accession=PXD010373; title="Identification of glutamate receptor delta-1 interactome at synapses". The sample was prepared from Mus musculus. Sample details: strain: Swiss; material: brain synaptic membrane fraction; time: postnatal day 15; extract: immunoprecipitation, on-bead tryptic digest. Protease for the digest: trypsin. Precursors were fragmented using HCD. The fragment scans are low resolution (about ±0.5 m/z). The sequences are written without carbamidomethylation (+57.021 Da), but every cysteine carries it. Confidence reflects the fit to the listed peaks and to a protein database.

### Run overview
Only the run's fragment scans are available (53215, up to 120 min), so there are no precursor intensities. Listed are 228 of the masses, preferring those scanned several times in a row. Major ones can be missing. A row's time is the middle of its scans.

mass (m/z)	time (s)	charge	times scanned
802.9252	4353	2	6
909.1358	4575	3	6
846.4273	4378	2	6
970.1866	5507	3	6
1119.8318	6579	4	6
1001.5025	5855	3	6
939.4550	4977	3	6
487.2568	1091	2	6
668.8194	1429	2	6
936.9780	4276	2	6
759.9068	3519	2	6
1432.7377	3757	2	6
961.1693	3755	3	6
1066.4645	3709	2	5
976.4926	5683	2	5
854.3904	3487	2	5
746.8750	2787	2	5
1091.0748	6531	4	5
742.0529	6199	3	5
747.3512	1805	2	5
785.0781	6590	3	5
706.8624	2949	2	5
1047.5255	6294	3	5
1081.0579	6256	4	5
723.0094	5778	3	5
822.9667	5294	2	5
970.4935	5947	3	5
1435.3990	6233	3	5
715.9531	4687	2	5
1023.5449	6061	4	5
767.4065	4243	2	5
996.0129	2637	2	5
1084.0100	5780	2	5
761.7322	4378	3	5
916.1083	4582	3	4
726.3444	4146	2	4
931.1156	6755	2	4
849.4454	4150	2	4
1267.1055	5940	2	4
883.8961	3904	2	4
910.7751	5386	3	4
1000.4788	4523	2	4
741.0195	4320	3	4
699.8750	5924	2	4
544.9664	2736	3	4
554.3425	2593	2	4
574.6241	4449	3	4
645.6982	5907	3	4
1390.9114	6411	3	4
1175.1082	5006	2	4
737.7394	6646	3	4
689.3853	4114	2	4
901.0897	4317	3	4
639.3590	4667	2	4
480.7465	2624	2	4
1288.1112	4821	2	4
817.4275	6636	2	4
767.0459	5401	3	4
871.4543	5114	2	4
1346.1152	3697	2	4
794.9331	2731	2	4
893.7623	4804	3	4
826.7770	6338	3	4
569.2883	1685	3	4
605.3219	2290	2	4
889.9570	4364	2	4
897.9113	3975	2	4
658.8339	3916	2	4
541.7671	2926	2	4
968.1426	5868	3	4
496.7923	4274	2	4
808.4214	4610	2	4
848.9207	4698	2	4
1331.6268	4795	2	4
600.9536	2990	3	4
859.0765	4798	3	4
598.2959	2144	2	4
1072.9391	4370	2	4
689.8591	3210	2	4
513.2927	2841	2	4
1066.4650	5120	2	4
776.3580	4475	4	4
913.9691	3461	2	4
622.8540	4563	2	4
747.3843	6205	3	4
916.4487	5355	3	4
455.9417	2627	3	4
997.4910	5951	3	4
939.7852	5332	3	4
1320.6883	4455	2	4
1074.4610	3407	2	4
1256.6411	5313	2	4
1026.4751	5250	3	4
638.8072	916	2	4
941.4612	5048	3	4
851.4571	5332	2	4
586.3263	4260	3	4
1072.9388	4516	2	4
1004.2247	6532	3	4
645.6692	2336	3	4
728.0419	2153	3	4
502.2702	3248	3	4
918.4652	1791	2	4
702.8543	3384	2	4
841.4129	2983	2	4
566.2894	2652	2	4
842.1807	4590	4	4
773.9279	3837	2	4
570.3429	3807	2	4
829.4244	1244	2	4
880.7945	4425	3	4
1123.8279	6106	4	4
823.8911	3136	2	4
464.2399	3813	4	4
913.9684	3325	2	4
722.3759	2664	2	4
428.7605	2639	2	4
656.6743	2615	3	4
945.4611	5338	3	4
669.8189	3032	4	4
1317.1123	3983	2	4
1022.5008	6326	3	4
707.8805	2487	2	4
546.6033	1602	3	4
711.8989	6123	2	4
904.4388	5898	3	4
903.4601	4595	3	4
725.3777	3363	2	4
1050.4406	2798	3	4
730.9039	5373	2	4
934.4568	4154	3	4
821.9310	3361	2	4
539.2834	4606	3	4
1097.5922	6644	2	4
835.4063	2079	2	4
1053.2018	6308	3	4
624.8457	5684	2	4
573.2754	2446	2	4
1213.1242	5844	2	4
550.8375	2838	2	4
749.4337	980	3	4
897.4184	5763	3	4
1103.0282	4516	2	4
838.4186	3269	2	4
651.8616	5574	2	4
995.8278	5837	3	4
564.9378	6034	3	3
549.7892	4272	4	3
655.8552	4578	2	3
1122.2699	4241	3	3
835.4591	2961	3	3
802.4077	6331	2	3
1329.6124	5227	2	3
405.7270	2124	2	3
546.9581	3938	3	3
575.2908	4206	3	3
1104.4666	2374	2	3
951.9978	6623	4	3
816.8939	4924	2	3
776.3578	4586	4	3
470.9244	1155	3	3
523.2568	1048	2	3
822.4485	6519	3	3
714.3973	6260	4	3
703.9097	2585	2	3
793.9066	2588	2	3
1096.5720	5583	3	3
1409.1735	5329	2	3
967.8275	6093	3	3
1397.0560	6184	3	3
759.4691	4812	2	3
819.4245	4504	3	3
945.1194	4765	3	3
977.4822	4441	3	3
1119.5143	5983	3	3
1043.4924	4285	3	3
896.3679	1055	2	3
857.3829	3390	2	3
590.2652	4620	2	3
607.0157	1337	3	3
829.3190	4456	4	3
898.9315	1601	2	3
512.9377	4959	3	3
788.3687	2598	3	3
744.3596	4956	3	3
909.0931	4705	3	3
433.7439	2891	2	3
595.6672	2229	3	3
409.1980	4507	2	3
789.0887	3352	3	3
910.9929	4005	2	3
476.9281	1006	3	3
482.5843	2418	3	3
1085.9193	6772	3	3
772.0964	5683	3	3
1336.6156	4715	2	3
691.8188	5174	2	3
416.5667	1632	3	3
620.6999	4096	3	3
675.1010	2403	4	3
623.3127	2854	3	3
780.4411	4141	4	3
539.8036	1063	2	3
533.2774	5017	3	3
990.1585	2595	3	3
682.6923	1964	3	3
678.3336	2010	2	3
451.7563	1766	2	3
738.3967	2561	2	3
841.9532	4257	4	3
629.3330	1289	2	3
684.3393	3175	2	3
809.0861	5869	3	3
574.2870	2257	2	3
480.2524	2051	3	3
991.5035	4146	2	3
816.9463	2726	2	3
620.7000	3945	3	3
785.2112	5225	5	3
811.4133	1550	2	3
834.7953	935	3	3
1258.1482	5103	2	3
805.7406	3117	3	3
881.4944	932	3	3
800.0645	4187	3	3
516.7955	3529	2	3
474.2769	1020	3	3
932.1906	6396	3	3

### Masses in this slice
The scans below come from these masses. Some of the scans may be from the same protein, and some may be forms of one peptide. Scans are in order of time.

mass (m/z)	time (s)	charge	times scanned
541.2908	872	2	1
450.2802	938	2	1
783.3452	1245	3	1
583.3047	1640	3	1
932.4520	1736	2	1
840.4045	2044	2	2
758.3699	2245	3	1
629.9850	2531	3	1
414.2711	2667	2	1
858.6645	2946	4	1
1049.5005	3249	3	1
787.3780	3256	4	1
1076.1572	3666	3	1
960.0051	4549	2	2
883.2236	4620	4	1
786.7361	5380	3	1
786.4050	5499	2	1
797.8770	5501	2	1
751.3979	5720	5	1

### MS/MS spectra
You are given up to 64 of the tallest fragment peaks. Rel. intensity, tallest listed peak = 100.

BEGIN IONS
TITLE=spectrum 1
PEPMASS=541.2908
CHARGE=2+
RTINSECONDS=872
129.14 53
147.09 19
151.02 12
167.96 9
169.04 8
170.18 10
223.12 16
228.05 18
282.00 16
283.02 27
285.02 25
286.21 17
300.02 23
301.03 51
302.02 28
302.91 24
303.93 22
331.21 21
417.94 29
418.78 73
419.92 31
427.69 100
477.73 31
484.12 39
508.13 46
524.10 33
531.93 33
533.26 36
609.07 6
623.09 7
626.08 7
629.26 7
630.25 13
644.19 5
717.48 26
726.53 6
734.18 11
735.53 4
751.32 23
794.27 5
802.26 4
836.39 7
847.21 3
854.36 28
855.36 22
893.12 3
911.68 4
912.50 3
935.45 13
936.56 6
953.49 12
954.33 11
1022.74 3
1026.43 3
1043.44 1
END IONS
Proposed sequence: KVHSQGNPSK, probability 99%
Source protein: Biorientation of chromosomes in cell division protein 1-like 1 (Bod1l, E9Q6J5)
Peak assignments: 129.14 is y1-H2O; 147.09 is y1; 228.05 is b2; 331.21 is y3; 418.78 is y8-H2O++; 427.69 is y8++; 477.73 is y9++; 531.93 is prec-H2O++; 533.26 is prec-NH3++; 630.25 is y6; 717.48 is y7; 751.32 is b7; 836.39 is y8-H2O; 854.36 is y8; 935.45 is b9; 936.56 is b9 iso1; 953.49 is y9

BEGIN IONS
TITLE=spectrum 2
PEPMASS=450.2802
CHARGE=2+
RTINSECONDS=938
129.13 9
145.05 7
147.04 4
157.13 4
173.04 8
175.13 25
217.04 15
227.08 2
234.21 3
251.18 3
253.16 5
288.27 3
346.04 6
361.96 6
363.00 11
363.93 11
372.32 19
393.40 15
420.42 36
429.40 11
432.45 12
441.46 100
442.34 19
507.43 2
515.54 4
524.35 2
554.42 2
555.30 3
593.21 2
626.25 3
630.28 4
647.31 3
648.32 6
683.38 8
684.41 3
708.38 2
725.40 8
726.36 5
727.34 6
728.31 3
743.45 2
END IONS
Proposed sequence: no peptide assigned

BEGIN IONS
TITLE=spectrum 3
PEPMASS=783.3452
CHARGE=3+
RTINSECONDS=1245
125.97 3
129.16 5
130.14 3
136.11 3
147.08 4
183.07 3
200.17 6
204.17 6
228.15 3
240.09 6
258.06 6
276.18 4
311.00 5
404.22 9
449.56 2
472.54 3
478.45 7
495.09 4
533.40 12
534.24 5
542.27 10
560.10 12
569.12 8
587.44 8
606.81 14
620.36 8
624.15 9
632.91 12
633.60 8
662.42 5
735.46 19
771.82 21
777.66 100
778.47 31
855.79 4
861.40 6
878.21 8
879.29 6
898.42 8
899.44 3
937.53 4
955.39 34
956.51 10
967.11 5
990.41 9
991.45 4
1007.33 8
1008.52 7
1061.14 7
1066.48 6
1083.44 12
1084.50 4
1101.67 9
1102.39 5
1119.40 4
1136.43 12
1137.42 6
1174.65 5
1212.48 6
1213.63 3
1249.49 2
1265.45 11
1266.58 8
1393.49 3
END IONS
Proposed sequence: QVTRDYDEEEQGYDSEKEK, probability 99%
Source protein: Serine and arginine-rich splicing factor 11 (Srsf11, E9Q6E5)
Peak assignments: 129.16 is y1-H2O; 136.11 is immonium Y; 147.08 is y1; 200.17 is a2; 228.15 is b2; 258.06 is y2-H2O; 276.18 is y2; 404.22 is y3; 533.40 is y4; 534.24 is y4 iso1; 542.27 is y9++; 560.10 is b9-H2O++ or b9-NH3++; 606.81 is y10++; 620.36 is y5; 624.15 is b10-H2O++; 735.46 is y6; 777.66 is prec-H2O+++; 861.40 is b7-NH3; 878.21 is b7; 879.29 is b7 iso1; 898.42 is y7; 899.44 is y7 iso1; 937.53 is y8-H2O; 955.39 is y8; 956.51 is y8 iso1; 990.41 is b8-NH3; 991.45 is b8-NH3 iso1; 1007.33 is b8; 1061.14 is y17++; 1066.48 is y9-NH3; 1083.44 is y9; 1084.50 is y9 iso1; 1101.67 is b18++ or y18-H2O++; 1119.40 is b9-NH3; 1136.43 is b9; 1137.42 is b9 iso1; 1212.48 is y10; 1213.63 is y10 iso1; 1265.45 is b10; 1266.58 is b10 iso1; 1393.49 is b11

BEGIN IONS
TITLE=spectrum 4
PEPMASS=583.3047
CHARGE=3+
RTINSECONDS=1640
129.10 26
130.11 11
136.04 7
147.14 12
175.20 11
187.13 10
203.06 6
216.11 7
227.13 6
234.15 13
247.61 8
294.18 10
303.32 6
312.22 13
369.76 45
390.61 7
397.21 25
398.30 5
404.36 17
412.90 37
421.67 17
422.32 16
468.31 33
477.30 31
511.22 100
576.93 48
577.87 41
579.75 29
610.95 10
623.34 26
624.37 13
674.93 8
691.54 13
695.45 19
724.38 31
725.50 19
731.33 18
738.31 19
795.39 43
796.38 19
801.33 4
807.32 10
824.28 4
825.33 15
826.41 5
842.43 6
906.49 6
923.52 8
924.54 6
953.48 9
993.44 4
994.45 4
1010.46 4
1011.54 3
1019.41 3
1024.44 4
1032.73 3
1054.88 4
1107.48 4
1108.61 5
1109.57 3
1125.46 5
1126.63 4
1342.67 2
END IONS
Proposed sequence: RHLSEDSQATLLYSK, probability 99%
Source protein: Biorientation of chromosomes in cell division protein 1-like 1 (Bod1l, E9Q6J5)
Peak assignments: 129.10 is a1 or y1-H2O; 136.04 is immonium Y; 147.14 is y1; 216.11 is y2-H2O; 234.15 is y2; 247.61 is b4++; 294.18 is b2; 312.22 is b5++ or y5++; 369.76 is b6++; 397.21 is y3; 404.36 is b7-H2O++; 468.31 is b8-H2O++; 477.30 is b8++; 576.93 is prec-H2O+++; 610.95 is b11-H2O++; 623.34 is y5; 624.37 is y5 iso1; 724.38 is y6; 738.31 is b6; 795.39 is y7; 801.33 is b14++; 807.32 is b7-H2O; 825.33 is b7; 826.41 is b7 iso1; 906.49 is y8-NH3; 923.52 is y8; 924.54 is y8 iso1; 953.48 is b8; 1010.46 is y9; 1024.44 is b9

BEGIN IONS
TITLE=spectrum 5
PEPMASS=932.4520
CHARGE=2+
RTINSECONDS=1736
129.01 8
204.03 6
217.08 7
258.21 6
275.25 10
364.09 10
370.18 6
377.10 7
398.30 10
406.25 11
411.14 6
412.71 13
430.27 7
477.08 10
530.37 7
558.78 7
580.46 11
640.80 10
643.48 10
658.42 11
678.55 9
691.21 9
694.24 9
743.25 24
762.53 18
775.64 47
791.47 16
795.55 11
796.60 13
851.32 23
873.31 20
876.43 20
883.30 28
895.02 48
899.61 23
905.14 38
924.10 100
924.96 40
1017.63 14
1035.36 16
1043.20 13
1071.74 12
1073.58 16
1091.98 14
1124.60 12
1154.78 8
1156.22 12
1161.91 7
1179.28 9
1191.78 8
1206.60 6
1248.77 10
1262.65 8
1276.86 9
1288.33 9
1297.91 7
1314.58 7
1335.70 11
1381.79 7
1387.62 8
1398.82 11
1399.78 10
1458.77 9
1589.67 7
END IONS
Proposed sequence: QLRDKEEEMEVAMQK, probability 98%
Source protein: Serine/threonine-protein kinase MRCK beta (Cdc42bpb, Q7TT50)
Peak assignments: 129.01 is y1-H2O; 258.21 is y2-NH3; 275.25 is y2; 370.18 is a3; 398.30 is b3; 406.25 is y3; 477.08 is y4; 580.46 is b9++; 795.55 is b13++; 899.61 is b7; 1206.60 is y10-NH3; 1387.62 is b11; 1458.77 is b12; 1589.67 is b13

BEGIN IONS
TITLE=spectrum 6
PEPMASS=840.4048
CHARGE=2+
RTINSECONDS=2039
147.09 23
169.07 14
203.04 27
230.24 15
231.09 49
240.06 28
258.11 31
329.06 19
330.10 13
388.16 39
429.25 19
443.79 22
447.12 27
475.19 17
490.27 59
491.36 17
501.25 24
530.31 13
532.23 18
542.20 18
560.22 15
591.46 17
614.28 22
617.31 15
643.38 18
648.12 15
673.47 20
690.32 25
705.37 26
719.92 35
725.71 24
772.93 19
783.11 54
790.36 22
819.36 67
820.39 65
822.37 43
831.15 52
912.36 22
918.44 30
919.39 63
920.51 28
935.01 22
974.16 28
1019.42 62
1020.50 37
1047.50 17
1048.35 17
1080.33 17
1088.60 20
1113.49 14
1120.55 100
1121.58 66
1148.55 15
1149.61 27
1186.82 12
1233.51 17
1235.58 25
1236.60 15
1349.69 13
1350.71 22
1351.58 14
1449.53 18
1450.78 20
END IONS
Proposed sequence: TETDITTVEQSSPSGK, probability 99%
Source protein: Biorientation of chromosomes in cell division protein 1-like 1 (Bod1l, E9Q6J5)
Peak assignments: 147.09 is y1; 203.04 is a2; 231.09 is b2; 388.16 is y4; 429.25 is b4-H2O; 447.12 is b4; 475.19 is y5; 532.23 is a5; 542.20 is b5-H2O; 560.22 is b5; 617.31 is y12++; 643.38 is b6-H2O; 690.32 is y7; 790.36 is y15++; 819.36 is y8; 831.15 is prec-H2O++; 918.44 is y9; 1019.42 is y10; 1020.50 is y10 iso1; 1120.55 is y11; 1121.58 is y11 iso1; 1233.51 is y12

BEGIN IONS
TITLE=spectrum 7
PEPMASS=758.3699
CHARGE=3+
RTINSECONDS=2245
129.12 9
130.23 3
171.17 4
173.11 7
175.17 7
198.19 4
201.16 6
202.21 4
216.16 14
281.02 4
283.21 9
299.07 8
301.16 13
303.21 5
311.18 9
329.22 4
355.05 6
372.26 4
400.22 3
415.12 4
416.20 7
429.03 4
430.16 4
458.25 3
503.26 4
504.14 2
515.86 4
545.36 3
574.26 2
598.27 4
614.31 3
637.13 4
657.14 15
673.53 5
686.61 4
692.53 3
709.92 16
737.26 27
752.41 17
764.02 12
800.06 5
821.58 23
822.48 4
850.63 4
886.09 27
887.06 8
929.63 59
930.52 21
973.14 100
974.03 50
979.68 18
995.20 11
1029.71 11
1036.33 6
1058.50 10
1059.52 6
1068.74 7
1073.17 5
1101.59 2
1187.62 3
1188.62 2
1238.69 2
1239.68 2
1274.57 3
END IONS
Proposed sequence: AGSLSSEDVDGSQENRIQVGPK, probability 99%
Source protein: Biorientation of chromosomes in cell division protein 1-like 1 (Bod1l, E9Q6J5)
Peak assignments: 129.12 is b2; 198.19 is b3-H2O; 216.16 is b3; 283.21 is y3-H2O; 301.16 is y3; 311.18 is b4-H2O; 329.22 is b4; 400.22 is y4; 416.20 is b5; 503.26 is b6; 657.14 is y12++; 752.41 is prec-H2O+++; 764.02 is y14++; 821.58 is y15++; 886.09 is y16++; 929.63 is y17++; 973.14 is y18++; 1029.71 is y19++; 1073.17 is y20++

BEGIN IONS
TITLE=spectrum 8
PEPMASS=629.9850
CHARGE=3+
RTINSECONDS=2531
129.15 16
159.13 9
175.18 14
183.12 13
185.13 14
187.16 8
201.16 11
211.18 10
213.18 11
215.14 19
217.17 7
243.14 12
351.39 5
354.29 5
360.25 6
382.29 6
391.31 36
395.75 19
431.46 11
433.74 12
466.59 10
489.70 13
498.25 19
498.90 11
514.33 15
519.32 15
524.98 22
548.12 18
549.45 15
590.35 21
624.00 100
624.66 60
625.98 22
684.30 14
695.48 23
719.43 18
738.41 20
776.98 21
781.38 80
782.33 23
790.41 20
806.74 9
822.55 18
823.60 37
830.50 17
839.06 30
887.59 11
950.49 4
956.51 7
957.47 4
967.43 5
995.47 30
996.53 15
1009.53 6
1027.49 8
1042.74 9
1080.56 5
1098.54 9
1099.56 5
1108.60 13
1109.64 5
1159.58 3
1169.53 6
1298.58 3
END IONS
Proposed sequence: ELEARLEDAAAEASKER, probability 99%
Source protein: Serine/threonine-protein kinase MRCK beta (Cdc42bpb, Q7TT50)
Peak assignments: 175.18 is y1; 215.14 is a2; 243.14 is b2; 354.29 is b3-H2O; 360.25 is y6++; 395.75 is y7++; 431.46 is y8++; 466.59 is y9++; 514.33 is b9++; 519.32 is y4; 590.35 is y5; 624.00 is prec-H2O+++; 695.48 is b6-NH3; 719.43 is y6; 790.41 is y7; 823.60 is y15++; 956.51 is b8; 957.47 is b8 iso1; 1009.53 is b9-H2O; 1027.49 is b9; 1080.56 is b10-H2O; 1098.54 is b10; 1099.56 is b10 iso1; 1159.58 is y11-NH3; 1169.53 is b11; 1298.58 is b12

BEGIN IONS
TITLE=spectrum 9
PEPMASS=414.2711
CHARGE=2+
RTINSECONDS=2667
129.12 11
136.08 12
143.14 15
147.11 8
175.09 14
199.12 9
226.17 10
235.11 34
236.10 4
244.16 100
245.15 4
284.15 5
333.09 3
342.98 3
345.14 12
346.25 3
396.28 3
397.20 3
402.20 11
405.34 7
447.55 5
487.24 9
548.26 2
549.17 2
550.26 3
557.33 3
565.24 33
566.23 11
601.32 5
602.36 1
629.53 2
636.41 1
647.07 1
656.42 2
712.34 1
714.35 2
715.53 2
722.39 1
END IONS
Proposed sequence: KDVIKPK, probability 30%
Source protein: RNA-binding protein 34 (Rbm34, Q8C5L7), if the peptide is right
Peak assignments: 129.12 is y1-H2O; 147.11 is y1; 226.17 is b2-H2O or y2-H2O; 244.16 is y2 or b2; 405.34 is prec-H2O++

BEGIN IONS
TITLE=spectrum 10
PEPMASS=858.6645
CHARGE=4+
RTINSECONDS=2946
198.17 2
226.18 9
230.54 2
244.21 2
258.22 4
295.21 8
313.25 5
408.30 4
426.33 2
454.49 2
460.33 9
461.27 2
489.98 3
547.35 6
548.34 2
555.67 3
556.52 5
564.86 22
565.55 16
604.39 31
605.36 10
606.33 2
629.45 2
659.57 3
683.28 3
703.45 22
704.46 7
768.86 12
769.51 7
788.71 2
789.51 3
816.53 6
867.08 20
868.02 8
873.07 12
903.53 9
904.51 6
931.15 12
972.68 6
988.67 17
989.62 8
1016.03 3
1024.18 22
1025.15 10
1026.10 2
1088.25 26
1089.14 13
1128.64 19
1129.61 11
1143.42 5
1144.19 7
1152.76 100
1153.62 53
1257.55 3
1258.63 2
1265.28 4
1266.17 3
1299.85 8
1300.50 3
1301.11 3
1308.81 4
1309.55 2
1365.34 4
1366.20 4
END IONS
Proposed sequence: ERSYLEEAPERSEGVQDAQEPQSLVGSPSTR, probability 98%
Source protein: Rho guanine nucleotide exchange factor 12 (Arhgef12, F8VQN6)
Peak assignments: 460.33 is y4; 461.27 is y4 iso1; 489.98 is b8++; 547.35 is y5; 548.34 is y5 iso1; 564.86 is y11++; 604.39 is y6; 605.36 is y6 iso1; 629.45 is y12++; 703.45 is y7; 704.46 is y7 iso1; 768.86 is b20+++; 816.53 is y8; 867.08 is b15++; 873.07 is b23+++; 903.53 is y9; 904.51 is y9 iso1; 931.15 is b16++; 988.67 is b17++; 1024.18 is b18++ or b28+++; 1088.25 is b19++; 1128.64 is y11; 1129.61 is y11 iso1; 1152.76 is b20++; 1265.28 is b22++; 1308.81 is b23++; 1365.34 is b24++

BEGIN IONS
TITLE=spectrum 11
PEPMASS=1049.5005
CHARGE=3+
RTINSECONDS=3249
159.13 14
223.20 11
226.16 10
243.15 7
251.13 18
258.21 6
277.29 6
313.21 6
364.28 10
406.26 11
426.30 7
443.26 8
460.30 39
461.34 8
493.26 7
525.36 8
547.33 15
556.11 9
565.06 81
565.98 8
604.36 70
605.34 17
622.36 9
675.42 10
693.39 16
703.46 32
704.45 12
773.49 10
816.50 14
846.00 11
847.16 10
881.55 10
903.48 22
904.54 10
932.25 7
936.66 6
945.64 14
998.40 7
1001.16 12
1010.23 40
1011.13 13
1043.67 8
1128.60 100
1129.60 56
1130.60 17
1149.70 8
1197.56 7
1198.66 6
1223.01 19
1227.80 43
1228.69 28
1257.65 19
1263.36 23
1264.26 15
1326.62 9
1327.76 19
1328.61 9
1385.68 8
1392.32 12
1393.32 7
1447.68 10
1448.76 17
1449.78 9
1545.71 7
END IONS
Compared with scan 10, this peptide measures about 285.15 Da lighter. The peaks in common include that scan's y4, y5, y6, y7, y8, y9, y11 and y11++. Moved by the same mass, divided by the ion's charge: that scan's b17++ to 846.00 (b15++ here), b19++ to 945.64 (b17++ here), b20++ to 1010.23 (b18++ here), b24++ to 1223.01 (b22++ here).
Proposed sequence: SYLEEAPERSEGVQDAQEPQSLVGSPSTR, probability 99%
Source protein: Rho guanine nucleotide exchange factor 12 (Arhgef12, F8VQN6)
Peak assignments: 223.20 is a2; 251.13 is b2; 258.21 is y2-H2O; 364.28 is b3; 443.26 is y4-NH3; 460.30 is y4; 461.34 is y4 iso1; 493.26 is b4; 547.33 is y5; 565.06 is y11++; 604.36 is y6; 605.34 is y6 iso1; 622.36 is b5; 693.39 is b6; 703.46 is y7; 704.45 is y7 iso1; 816.50 is y8; 846.00 is b15++; 881.55 is b16++; 903.48 is y9; 904.54 is y9 iso1; 936.66 is b17-H2O++; 945.64 is b17++; 1001.16 is b18-H2O++; 1010.23 is b18++; 1043.67 is prec-H2O+++; 1128.60 is y11; 1129.60 is y11 iso1; 1223.01 is b22++; 1227.80 is y23++; 1257.65 is y12; 1263.36 is y24++ or b23-H2O++; 1327.76 is y25++; 1385.68 is y13; 1392.32 is y26++; 1447.68 is b13; 1448.76 is y27++

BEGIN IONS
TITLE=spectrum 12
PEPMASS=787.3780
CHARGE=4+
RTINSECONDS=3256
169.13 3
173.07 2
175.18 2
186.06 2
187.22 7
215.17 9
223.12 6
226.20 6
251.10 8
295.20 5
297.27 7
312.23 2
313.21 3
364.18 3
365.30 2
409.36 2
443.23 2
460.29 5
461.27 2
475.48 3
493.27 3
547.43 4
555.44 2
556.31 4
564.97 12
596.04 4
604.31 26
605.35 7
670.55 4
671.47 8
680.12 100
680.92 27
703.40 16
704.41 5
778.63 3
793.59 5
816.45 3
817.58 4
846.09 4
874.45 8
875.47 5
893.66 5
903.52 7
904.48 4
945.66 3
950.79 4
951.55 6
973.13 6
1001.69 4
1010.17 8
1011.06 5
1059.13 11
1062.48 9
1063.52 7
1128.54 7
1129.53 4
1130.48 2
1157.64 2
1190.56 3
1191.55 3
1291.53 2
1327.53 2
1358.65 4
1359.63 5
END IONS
The same neutral mass as scan 11, at another charge and at about the same time. Shared peaks include that scan's y4, y5, y6, y7, y8, y9, y11 and y11++.
Proposed sequence: SYLEEAPERSEGVQDAQEPQSLVGSPSTR, probability 99%
Source protein: Rho guanine nucleotide exchange factor 12 (Arhgef12, F8VQN6)
Peak assignments: 175.18 is y1; 223.12 is a2; 251.10 is b2; 364.18 is b3; 460.29 is y4; 493.27 is b4; 547.43 is y5; 564.97 is y11++; 604.31 is y6; 605.35 is y6 iso1; 703.40 is y7; 704.41 is y7 iso1; 816.45 is y8; 846.09 is b15++; 903.52 is y9; 904.48 is y9 iso1; 945.66 is b17++; 1010.17 is b18++; 1128.54 is y11; 1129.53 is y11 iso1; 1291.53 is b11

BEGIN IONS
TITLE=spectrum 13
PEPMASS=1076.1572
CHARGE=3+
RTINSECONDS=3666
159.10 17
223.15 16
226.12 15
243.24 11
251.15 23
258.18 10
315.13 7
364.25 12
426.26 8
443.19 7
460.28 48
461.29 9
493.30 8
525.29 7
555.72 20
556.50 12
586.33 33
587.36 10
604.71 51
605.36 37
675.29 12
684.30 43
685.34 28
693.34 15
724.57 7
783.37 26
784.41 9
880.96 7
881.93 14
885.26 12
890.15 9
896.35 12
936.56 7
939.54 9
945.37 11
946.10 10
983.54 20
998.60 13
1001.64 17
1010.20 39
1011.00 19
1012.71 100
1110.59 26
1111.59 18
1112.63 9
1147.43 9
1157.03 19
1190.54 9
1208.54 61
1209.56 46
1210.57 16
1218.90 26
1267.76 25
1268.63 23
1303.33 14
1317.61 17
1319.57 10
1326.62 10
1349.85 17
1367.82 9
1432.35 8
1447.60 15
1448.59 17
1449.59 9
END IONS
Against scan 12, the neutral mass is about 79.97 Da heavier. Shared peaks include that scan's b2, b3, b4, b17++, b18++ and y4. Shifted by that mass: scan 12's y6 to 684.30, y7 to 783.37, y8 to 896.35, y9 to 983.54, y11 to 1208.54.
Proposed sequence: SYLEEAPERSEGVQDAQEPQSLVGS[Phospho]PSTR, probability 95%
Source protein: Rho guanine nucleotide exchange factor 12 (Arhgef12, F8VQN6)
Peak assignments: 223.15 is a2; 251.15 is b2; 258.18 is y2-H2O; 364.25 is b3; 460.28 is y4; 461.29 is y4 iso1; 493.30 is b4; 586.33 is y6-H3PO4; 587.36 is y6-H3PO4 iso1; 604.71 is y11++; 675.29 is b6-H2O or b12++; 684.30 is y6; 693.34 is b6; 724.57 is b13++; 783.37 is y7; 784.41 is y7 iso1; 896.35 is y8; 936.56 is b17-H2O++; 945.37 is b17++; 983.54 is y9; 1010.20 is b18++; 1110.59 is y11-H3PO4; 1111.59 is y10; 1112.63 is y10 iso1; 1157.03 is b21-H2O++; 1190.54 is y11-H2O; 1208.54 is y11; 1209.56 is y11 iso1; 1218.90 is y23-H3PO4++ or y22++; 1267.76 is y23++; 1303.33 is y24++; 1319.57 is y12-H2O; 1367.82 is y25++; 1432.35 is y26++; 1447.60 is b13; 1448.59 is y13-NH3; 1449.59 is y13-NH3 iso1

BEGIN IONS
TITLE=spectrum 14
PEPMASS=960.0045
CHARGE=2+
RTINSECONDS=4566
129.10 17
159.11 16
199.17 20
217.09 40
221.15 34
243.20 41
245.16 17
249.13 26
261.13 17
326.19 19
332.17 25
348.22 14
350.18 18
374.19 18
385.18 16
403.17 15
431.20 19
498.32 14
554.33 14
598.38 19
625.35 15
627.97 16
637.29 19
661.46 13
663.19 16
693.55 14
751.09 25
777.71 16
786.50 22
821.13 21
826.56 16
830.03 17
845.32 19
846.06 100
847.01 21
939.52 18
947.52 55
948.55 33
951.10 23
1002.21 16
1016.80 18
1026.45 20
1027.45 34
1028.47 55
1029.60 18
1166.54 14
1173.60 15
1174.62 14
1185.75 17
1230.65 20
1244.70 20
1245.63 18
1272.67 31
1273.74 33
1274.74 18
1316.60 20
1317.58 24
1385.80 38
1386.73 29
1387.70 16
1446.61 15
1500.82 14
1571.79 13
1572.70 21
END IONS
Proposed sequence: unassigned

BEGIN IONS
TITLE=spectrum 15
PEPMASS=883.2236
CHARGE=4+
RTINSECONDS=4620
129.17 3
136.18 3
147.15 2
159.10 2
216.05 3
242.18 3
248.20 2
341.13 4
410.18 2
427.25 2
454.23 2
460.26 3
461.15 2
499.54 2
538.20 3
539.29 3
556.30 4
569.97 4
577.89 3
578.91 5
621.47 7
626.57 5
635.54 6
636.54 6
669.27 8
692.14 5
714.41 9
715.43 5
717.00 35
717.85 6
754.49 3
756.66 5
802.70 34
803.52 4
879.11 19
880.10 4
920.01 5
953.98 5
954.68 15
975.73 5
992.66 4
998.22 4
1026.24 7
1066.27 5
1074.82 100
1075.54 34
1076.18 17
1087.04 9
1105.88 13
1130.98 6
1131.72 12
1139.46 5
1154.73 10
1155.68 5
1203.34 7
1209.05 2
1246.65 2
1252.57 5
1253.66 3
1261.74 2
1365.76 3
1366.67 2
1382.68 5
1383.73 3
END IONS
Proposed sequence: QSGPGELPDKFIIPGSPAIISIRQEPANNQIDK, probability 90%
Source protein: Protocadherin alpha C2 (Pcdhac2, Q91Y09) (or a close relative)
Peak assignments: 147.15 is y1; 216.05 is b2; 410.18 is b5-NH3; 427.25 is b5; 538.20 is b6-H2O; 556.30 is b6; 669.27 is b7; 714.41 is y6-NH3; 715.43 is y6-NH3 iso1; 717.00 is y20+++; 802.70 is y7; 803.52 is y7 iso1; 879.11 is prec-H2O++++; 953.98 is y17++; 1026.24 is y19++; 1074.82 is y20++; 1087.04 is y30+++; 1105.88 is y31+++; 1130.98 is y21++; 1365.76 is b13-NH3; 1366.67 is b13-NH3 iso1

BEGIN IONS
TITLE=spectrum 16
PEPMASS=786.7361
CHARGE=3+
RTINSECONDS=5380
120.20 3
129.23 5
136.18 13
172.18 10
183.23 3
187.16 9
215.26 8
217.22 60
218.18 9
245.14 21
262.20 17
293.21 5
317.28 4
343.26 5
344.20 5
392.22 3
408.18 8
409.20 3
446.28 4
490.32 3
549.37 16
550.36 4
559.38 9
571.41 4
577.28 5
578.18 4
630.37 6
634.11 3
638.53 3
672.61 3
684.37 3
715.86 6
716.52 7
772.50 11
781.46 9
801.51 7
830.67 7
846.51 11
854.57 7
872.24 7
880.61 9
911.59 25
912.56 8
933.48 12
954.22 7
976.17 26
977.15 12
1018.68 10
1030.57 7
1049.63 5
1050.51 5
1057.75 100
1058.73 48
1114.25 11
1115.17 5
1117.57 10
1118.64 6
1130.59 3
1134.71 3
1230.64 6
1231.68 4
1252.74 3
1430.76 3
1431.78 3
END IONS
Proposed sequence: MIYEDYISILSPKEVSLDSR, probability 99%
Source protein: Regulator of G-protein signaling 17 (Rgs17, Q9QZB0)
Peak assignments: 136.18 is immonium Y; 217.22 is a2; 245.14 is b2; 262.20 is y2; 408.18 is b3; 409.20 is b3 iso1; 490.32 is y4; 559.38 is y10++; 577.28 is y5; 672.61 is y12++; 715.86 is y13++; 772.50 is y14++; 911.59 is y16++; 933.48 is y8; 976.17 is y17++; 1030.57 is y9; 1057.75 is y18++; 1114.25 is y19++; 1117.57 is y10; 1118.64 is y10 iso1; 1230.64 is y11; 1231.68 is y11 iso1; 1430.76 is y13; 1431.78 is y13 iso1

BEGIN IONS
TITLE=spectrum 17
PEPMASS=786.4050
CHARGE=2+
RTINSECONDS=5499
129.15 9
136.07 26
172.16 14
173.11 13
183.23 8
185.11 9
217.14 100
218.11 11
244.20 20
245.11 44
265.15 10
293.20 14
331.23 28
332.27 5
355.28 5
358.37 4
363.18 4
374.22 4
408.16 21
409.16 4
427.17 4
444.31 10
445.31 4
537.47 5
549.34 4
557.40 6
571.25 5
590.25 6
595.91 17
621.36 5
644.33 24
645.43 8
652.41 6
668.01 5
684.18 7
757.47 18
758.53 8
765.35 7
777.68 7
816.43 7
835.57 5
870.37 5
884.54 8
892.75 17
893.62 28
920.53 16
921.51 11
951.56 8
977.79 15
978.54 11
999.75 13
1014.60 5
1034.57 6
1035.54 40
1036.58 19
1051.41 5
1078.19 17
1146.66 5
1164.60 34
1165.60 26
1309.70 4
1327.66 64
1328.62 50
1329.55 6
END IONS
Relative to scan 16, this peptide measures about 786.39 Da lighter. Shared peaks include that scan's b2 and b3. Shifted by that mass: that scan's y9 to 244.20 (y2 here), y10 to 331.23 (y3 here), y11 to 444.31 (y4 here), y13 to 644.33 (y6 here).
Proposed sequence: MIYEDYISILSPK, probability 99%
Source protein: Regulator of G-protein signaling 17 (Rgs17, Q9QZB0)
Peak assignments: 129.15 is y1-H2O; 136.07 is immonium Y; 217.14 is a2; 244.20 is y2; 245.11 is b2; 331.23 is y3; 408.16 is b3; 409.16 is b3 iso1; 427.17 is y4-NH3; 444.31 is y4; 445.31 is y4 iso1; 557.40 is y5; 644.33 is y6; 645.43 is y6 iso1; 652.41 is b5; 757.47 is y7; 758.53 is y7 iso1; 920.53 is y8; 921.51 is y8 iso1; 1035.54 is y9; 1036.58 is y9 iso1; 1146.66 is y10-H2O; 1164.60 is y10; 1165.60 is y10 iso1; 1309.70 is y11-H2O; 1327.66 is y11

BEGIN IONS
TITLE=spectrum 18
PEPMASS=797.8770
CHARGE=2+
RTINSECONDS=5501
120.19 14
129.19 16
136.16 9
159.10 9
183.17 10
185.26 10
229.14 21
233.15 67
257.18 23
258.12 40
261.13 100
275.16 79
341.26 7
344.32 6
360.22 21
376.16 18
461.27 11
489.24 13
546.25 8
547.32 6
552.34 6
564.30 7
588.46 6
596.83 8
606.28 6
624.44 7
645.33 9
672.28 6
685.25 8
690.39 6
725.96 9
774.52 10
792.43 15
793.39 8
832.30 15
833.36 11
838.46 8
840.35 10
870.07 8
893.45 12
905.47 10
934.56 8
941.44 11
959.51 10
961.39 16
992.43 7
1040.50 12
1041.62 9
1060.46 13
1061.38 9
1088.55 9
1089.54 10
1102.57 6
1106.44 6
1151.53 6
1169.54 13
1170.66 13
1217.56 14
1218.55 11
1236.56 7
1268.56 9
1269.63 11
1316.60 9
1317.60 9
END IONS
Proposed sequence: not identified

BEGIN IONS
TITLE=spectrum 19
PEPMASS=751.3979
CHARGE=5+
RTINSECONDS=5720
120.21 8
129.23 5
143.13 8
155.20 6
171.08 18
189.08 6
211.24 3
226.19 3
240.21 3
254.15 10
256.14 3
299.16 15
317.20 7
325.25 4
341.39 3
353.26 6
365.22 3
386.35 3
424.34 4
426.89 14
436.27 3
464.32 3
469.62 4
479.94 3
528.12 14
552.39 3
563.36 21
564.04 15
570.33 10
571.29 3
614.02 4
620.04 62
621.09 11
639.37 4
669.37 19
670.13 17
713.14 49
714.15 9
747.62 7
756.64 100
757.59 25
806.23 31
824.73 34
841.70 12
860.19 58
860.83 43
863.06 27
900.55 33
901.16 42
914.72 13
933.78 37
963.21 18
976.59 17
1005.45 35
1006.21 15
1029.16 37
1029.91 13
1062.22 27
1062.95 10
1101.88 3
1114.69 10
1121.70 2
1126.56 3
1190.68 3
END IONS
Proposed sequence: STQPGVVASQVLDLRDEEFAVSSVLASDVIHATRR, probability 99%
Source protein: Serine/threonine-protein kinase MRCK beta (Cdc42bpb, Q7TT50)
Peak assignments: 120.21 is immonium F; 171.08 is b2-H2O; 189.08 is b2; 299.16 is b3-H2O; 317.20 is b3; 426.89 is y7++; 528.12 is y9++ or b11++; 552.39 is b6-H2O; 563.36 is y10++; 570.33 is b6; 571.29 is b6 iso1; 620.04 is y11++; 669.37 is b7; 713.14 is y13++; 756.64 is y14++; 806.23 is y15++; 824.73 is y22+++; 841.70 is y16++; 863.06 is y23+++; 900.55 is y24+++; 933.78 is y25+++; 963.21 is b18++; 976.59 is y26+++; 1005.45 is y27+++; 1029.16 is y28+++; 1062.22 is y29+++; 1062.95 is b20-H2O++; 1121.70 is b21++

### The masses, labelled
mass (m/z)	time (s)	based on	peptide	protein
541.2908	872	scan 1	KVHSQGNPSK	Bod1l
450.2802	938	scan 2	not assigned	-
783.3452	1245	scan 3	QVTRDYDEEEQGYDSEKEK	Srsf11
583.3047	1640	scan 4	RHLSEDSQATLLYSK	Bod1l
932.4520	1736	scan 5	QLRDKEEEMEVAMQK	Cdc42bpb
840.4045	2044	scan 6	TETDITTVEQSSPSGK	Bod1l
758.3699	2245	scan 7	AGSLSSEDVDGSQENRIQVGPK	Bod1l
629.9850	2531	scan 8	ELEARLEDAAAEASKER	Cdc42bpb
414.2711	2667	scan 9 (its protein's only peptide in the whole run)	KDVIKPK (only a guess)	Rbm34, if the peptide is right (rests on one peptide)
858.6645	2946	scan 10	ERSYLEEAPERSEGVQDAQEPQSLVGSPSTR	Arhgef12
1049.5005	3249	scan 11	SYLEEAPERSEGVQDAQEPQSLVGSPSTR	Arhgef12
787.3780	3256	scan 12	SYLEEAPERSEGVQDAQEPQSLVGSPSTR	Arhgef12
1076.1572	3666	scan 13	SYLEEAPERSEGVQDAQEPQSLVGS[Phospho]PSTR	Arhgef12
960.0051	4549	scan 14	not assigned	-
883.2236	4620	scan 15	QSGPGELPDKFIIPGSPAIISIRQEPANNQIDK	Pcdhac2 (or a close relative)
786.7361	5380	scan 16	MIYEDYISILSPKEVSLDSR	Rgs17
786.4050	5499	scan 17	MIYEDYISILSPK	Rgs17
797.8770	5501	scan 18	not assigned	-
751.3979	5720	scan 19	STQPGVVASQVLDLRDEEFAVSSVLASDVIHATRR	Cdc42bpb

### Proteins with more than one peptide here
- Scans 1, 4, 6 and 7: 4 peptides of Biorientation of chromosomes in cell division protein 1-like 1 (Bod1l, E9Q6J5). These scans cover residues 1201-1210, 1361-1375, 1674-1695 and 2830-2845 of its 3032 residues.
- Scans 5, 8 and 19: 3 peptides of Serine/threonine-protein kinase MRCK beta (Cdc42bpb, Q7TT50). These scans cover residues 597-611, 628-644 and 1137-1171 of its 1713 residues.
- Scans 10, 11, 12 and 13: 2 peptides of Rho guanine nucleotide exchange factor 12 (Arhgef12, F8VQN6). These scans cover residues 316-346 of its 1544 residues.
- Scans 16 and 17: 2 peptides of Regulator of G-protein signaling 17 (Rgs17, Q9QZB0). These scans cover residues 135-154 of its 210 residues.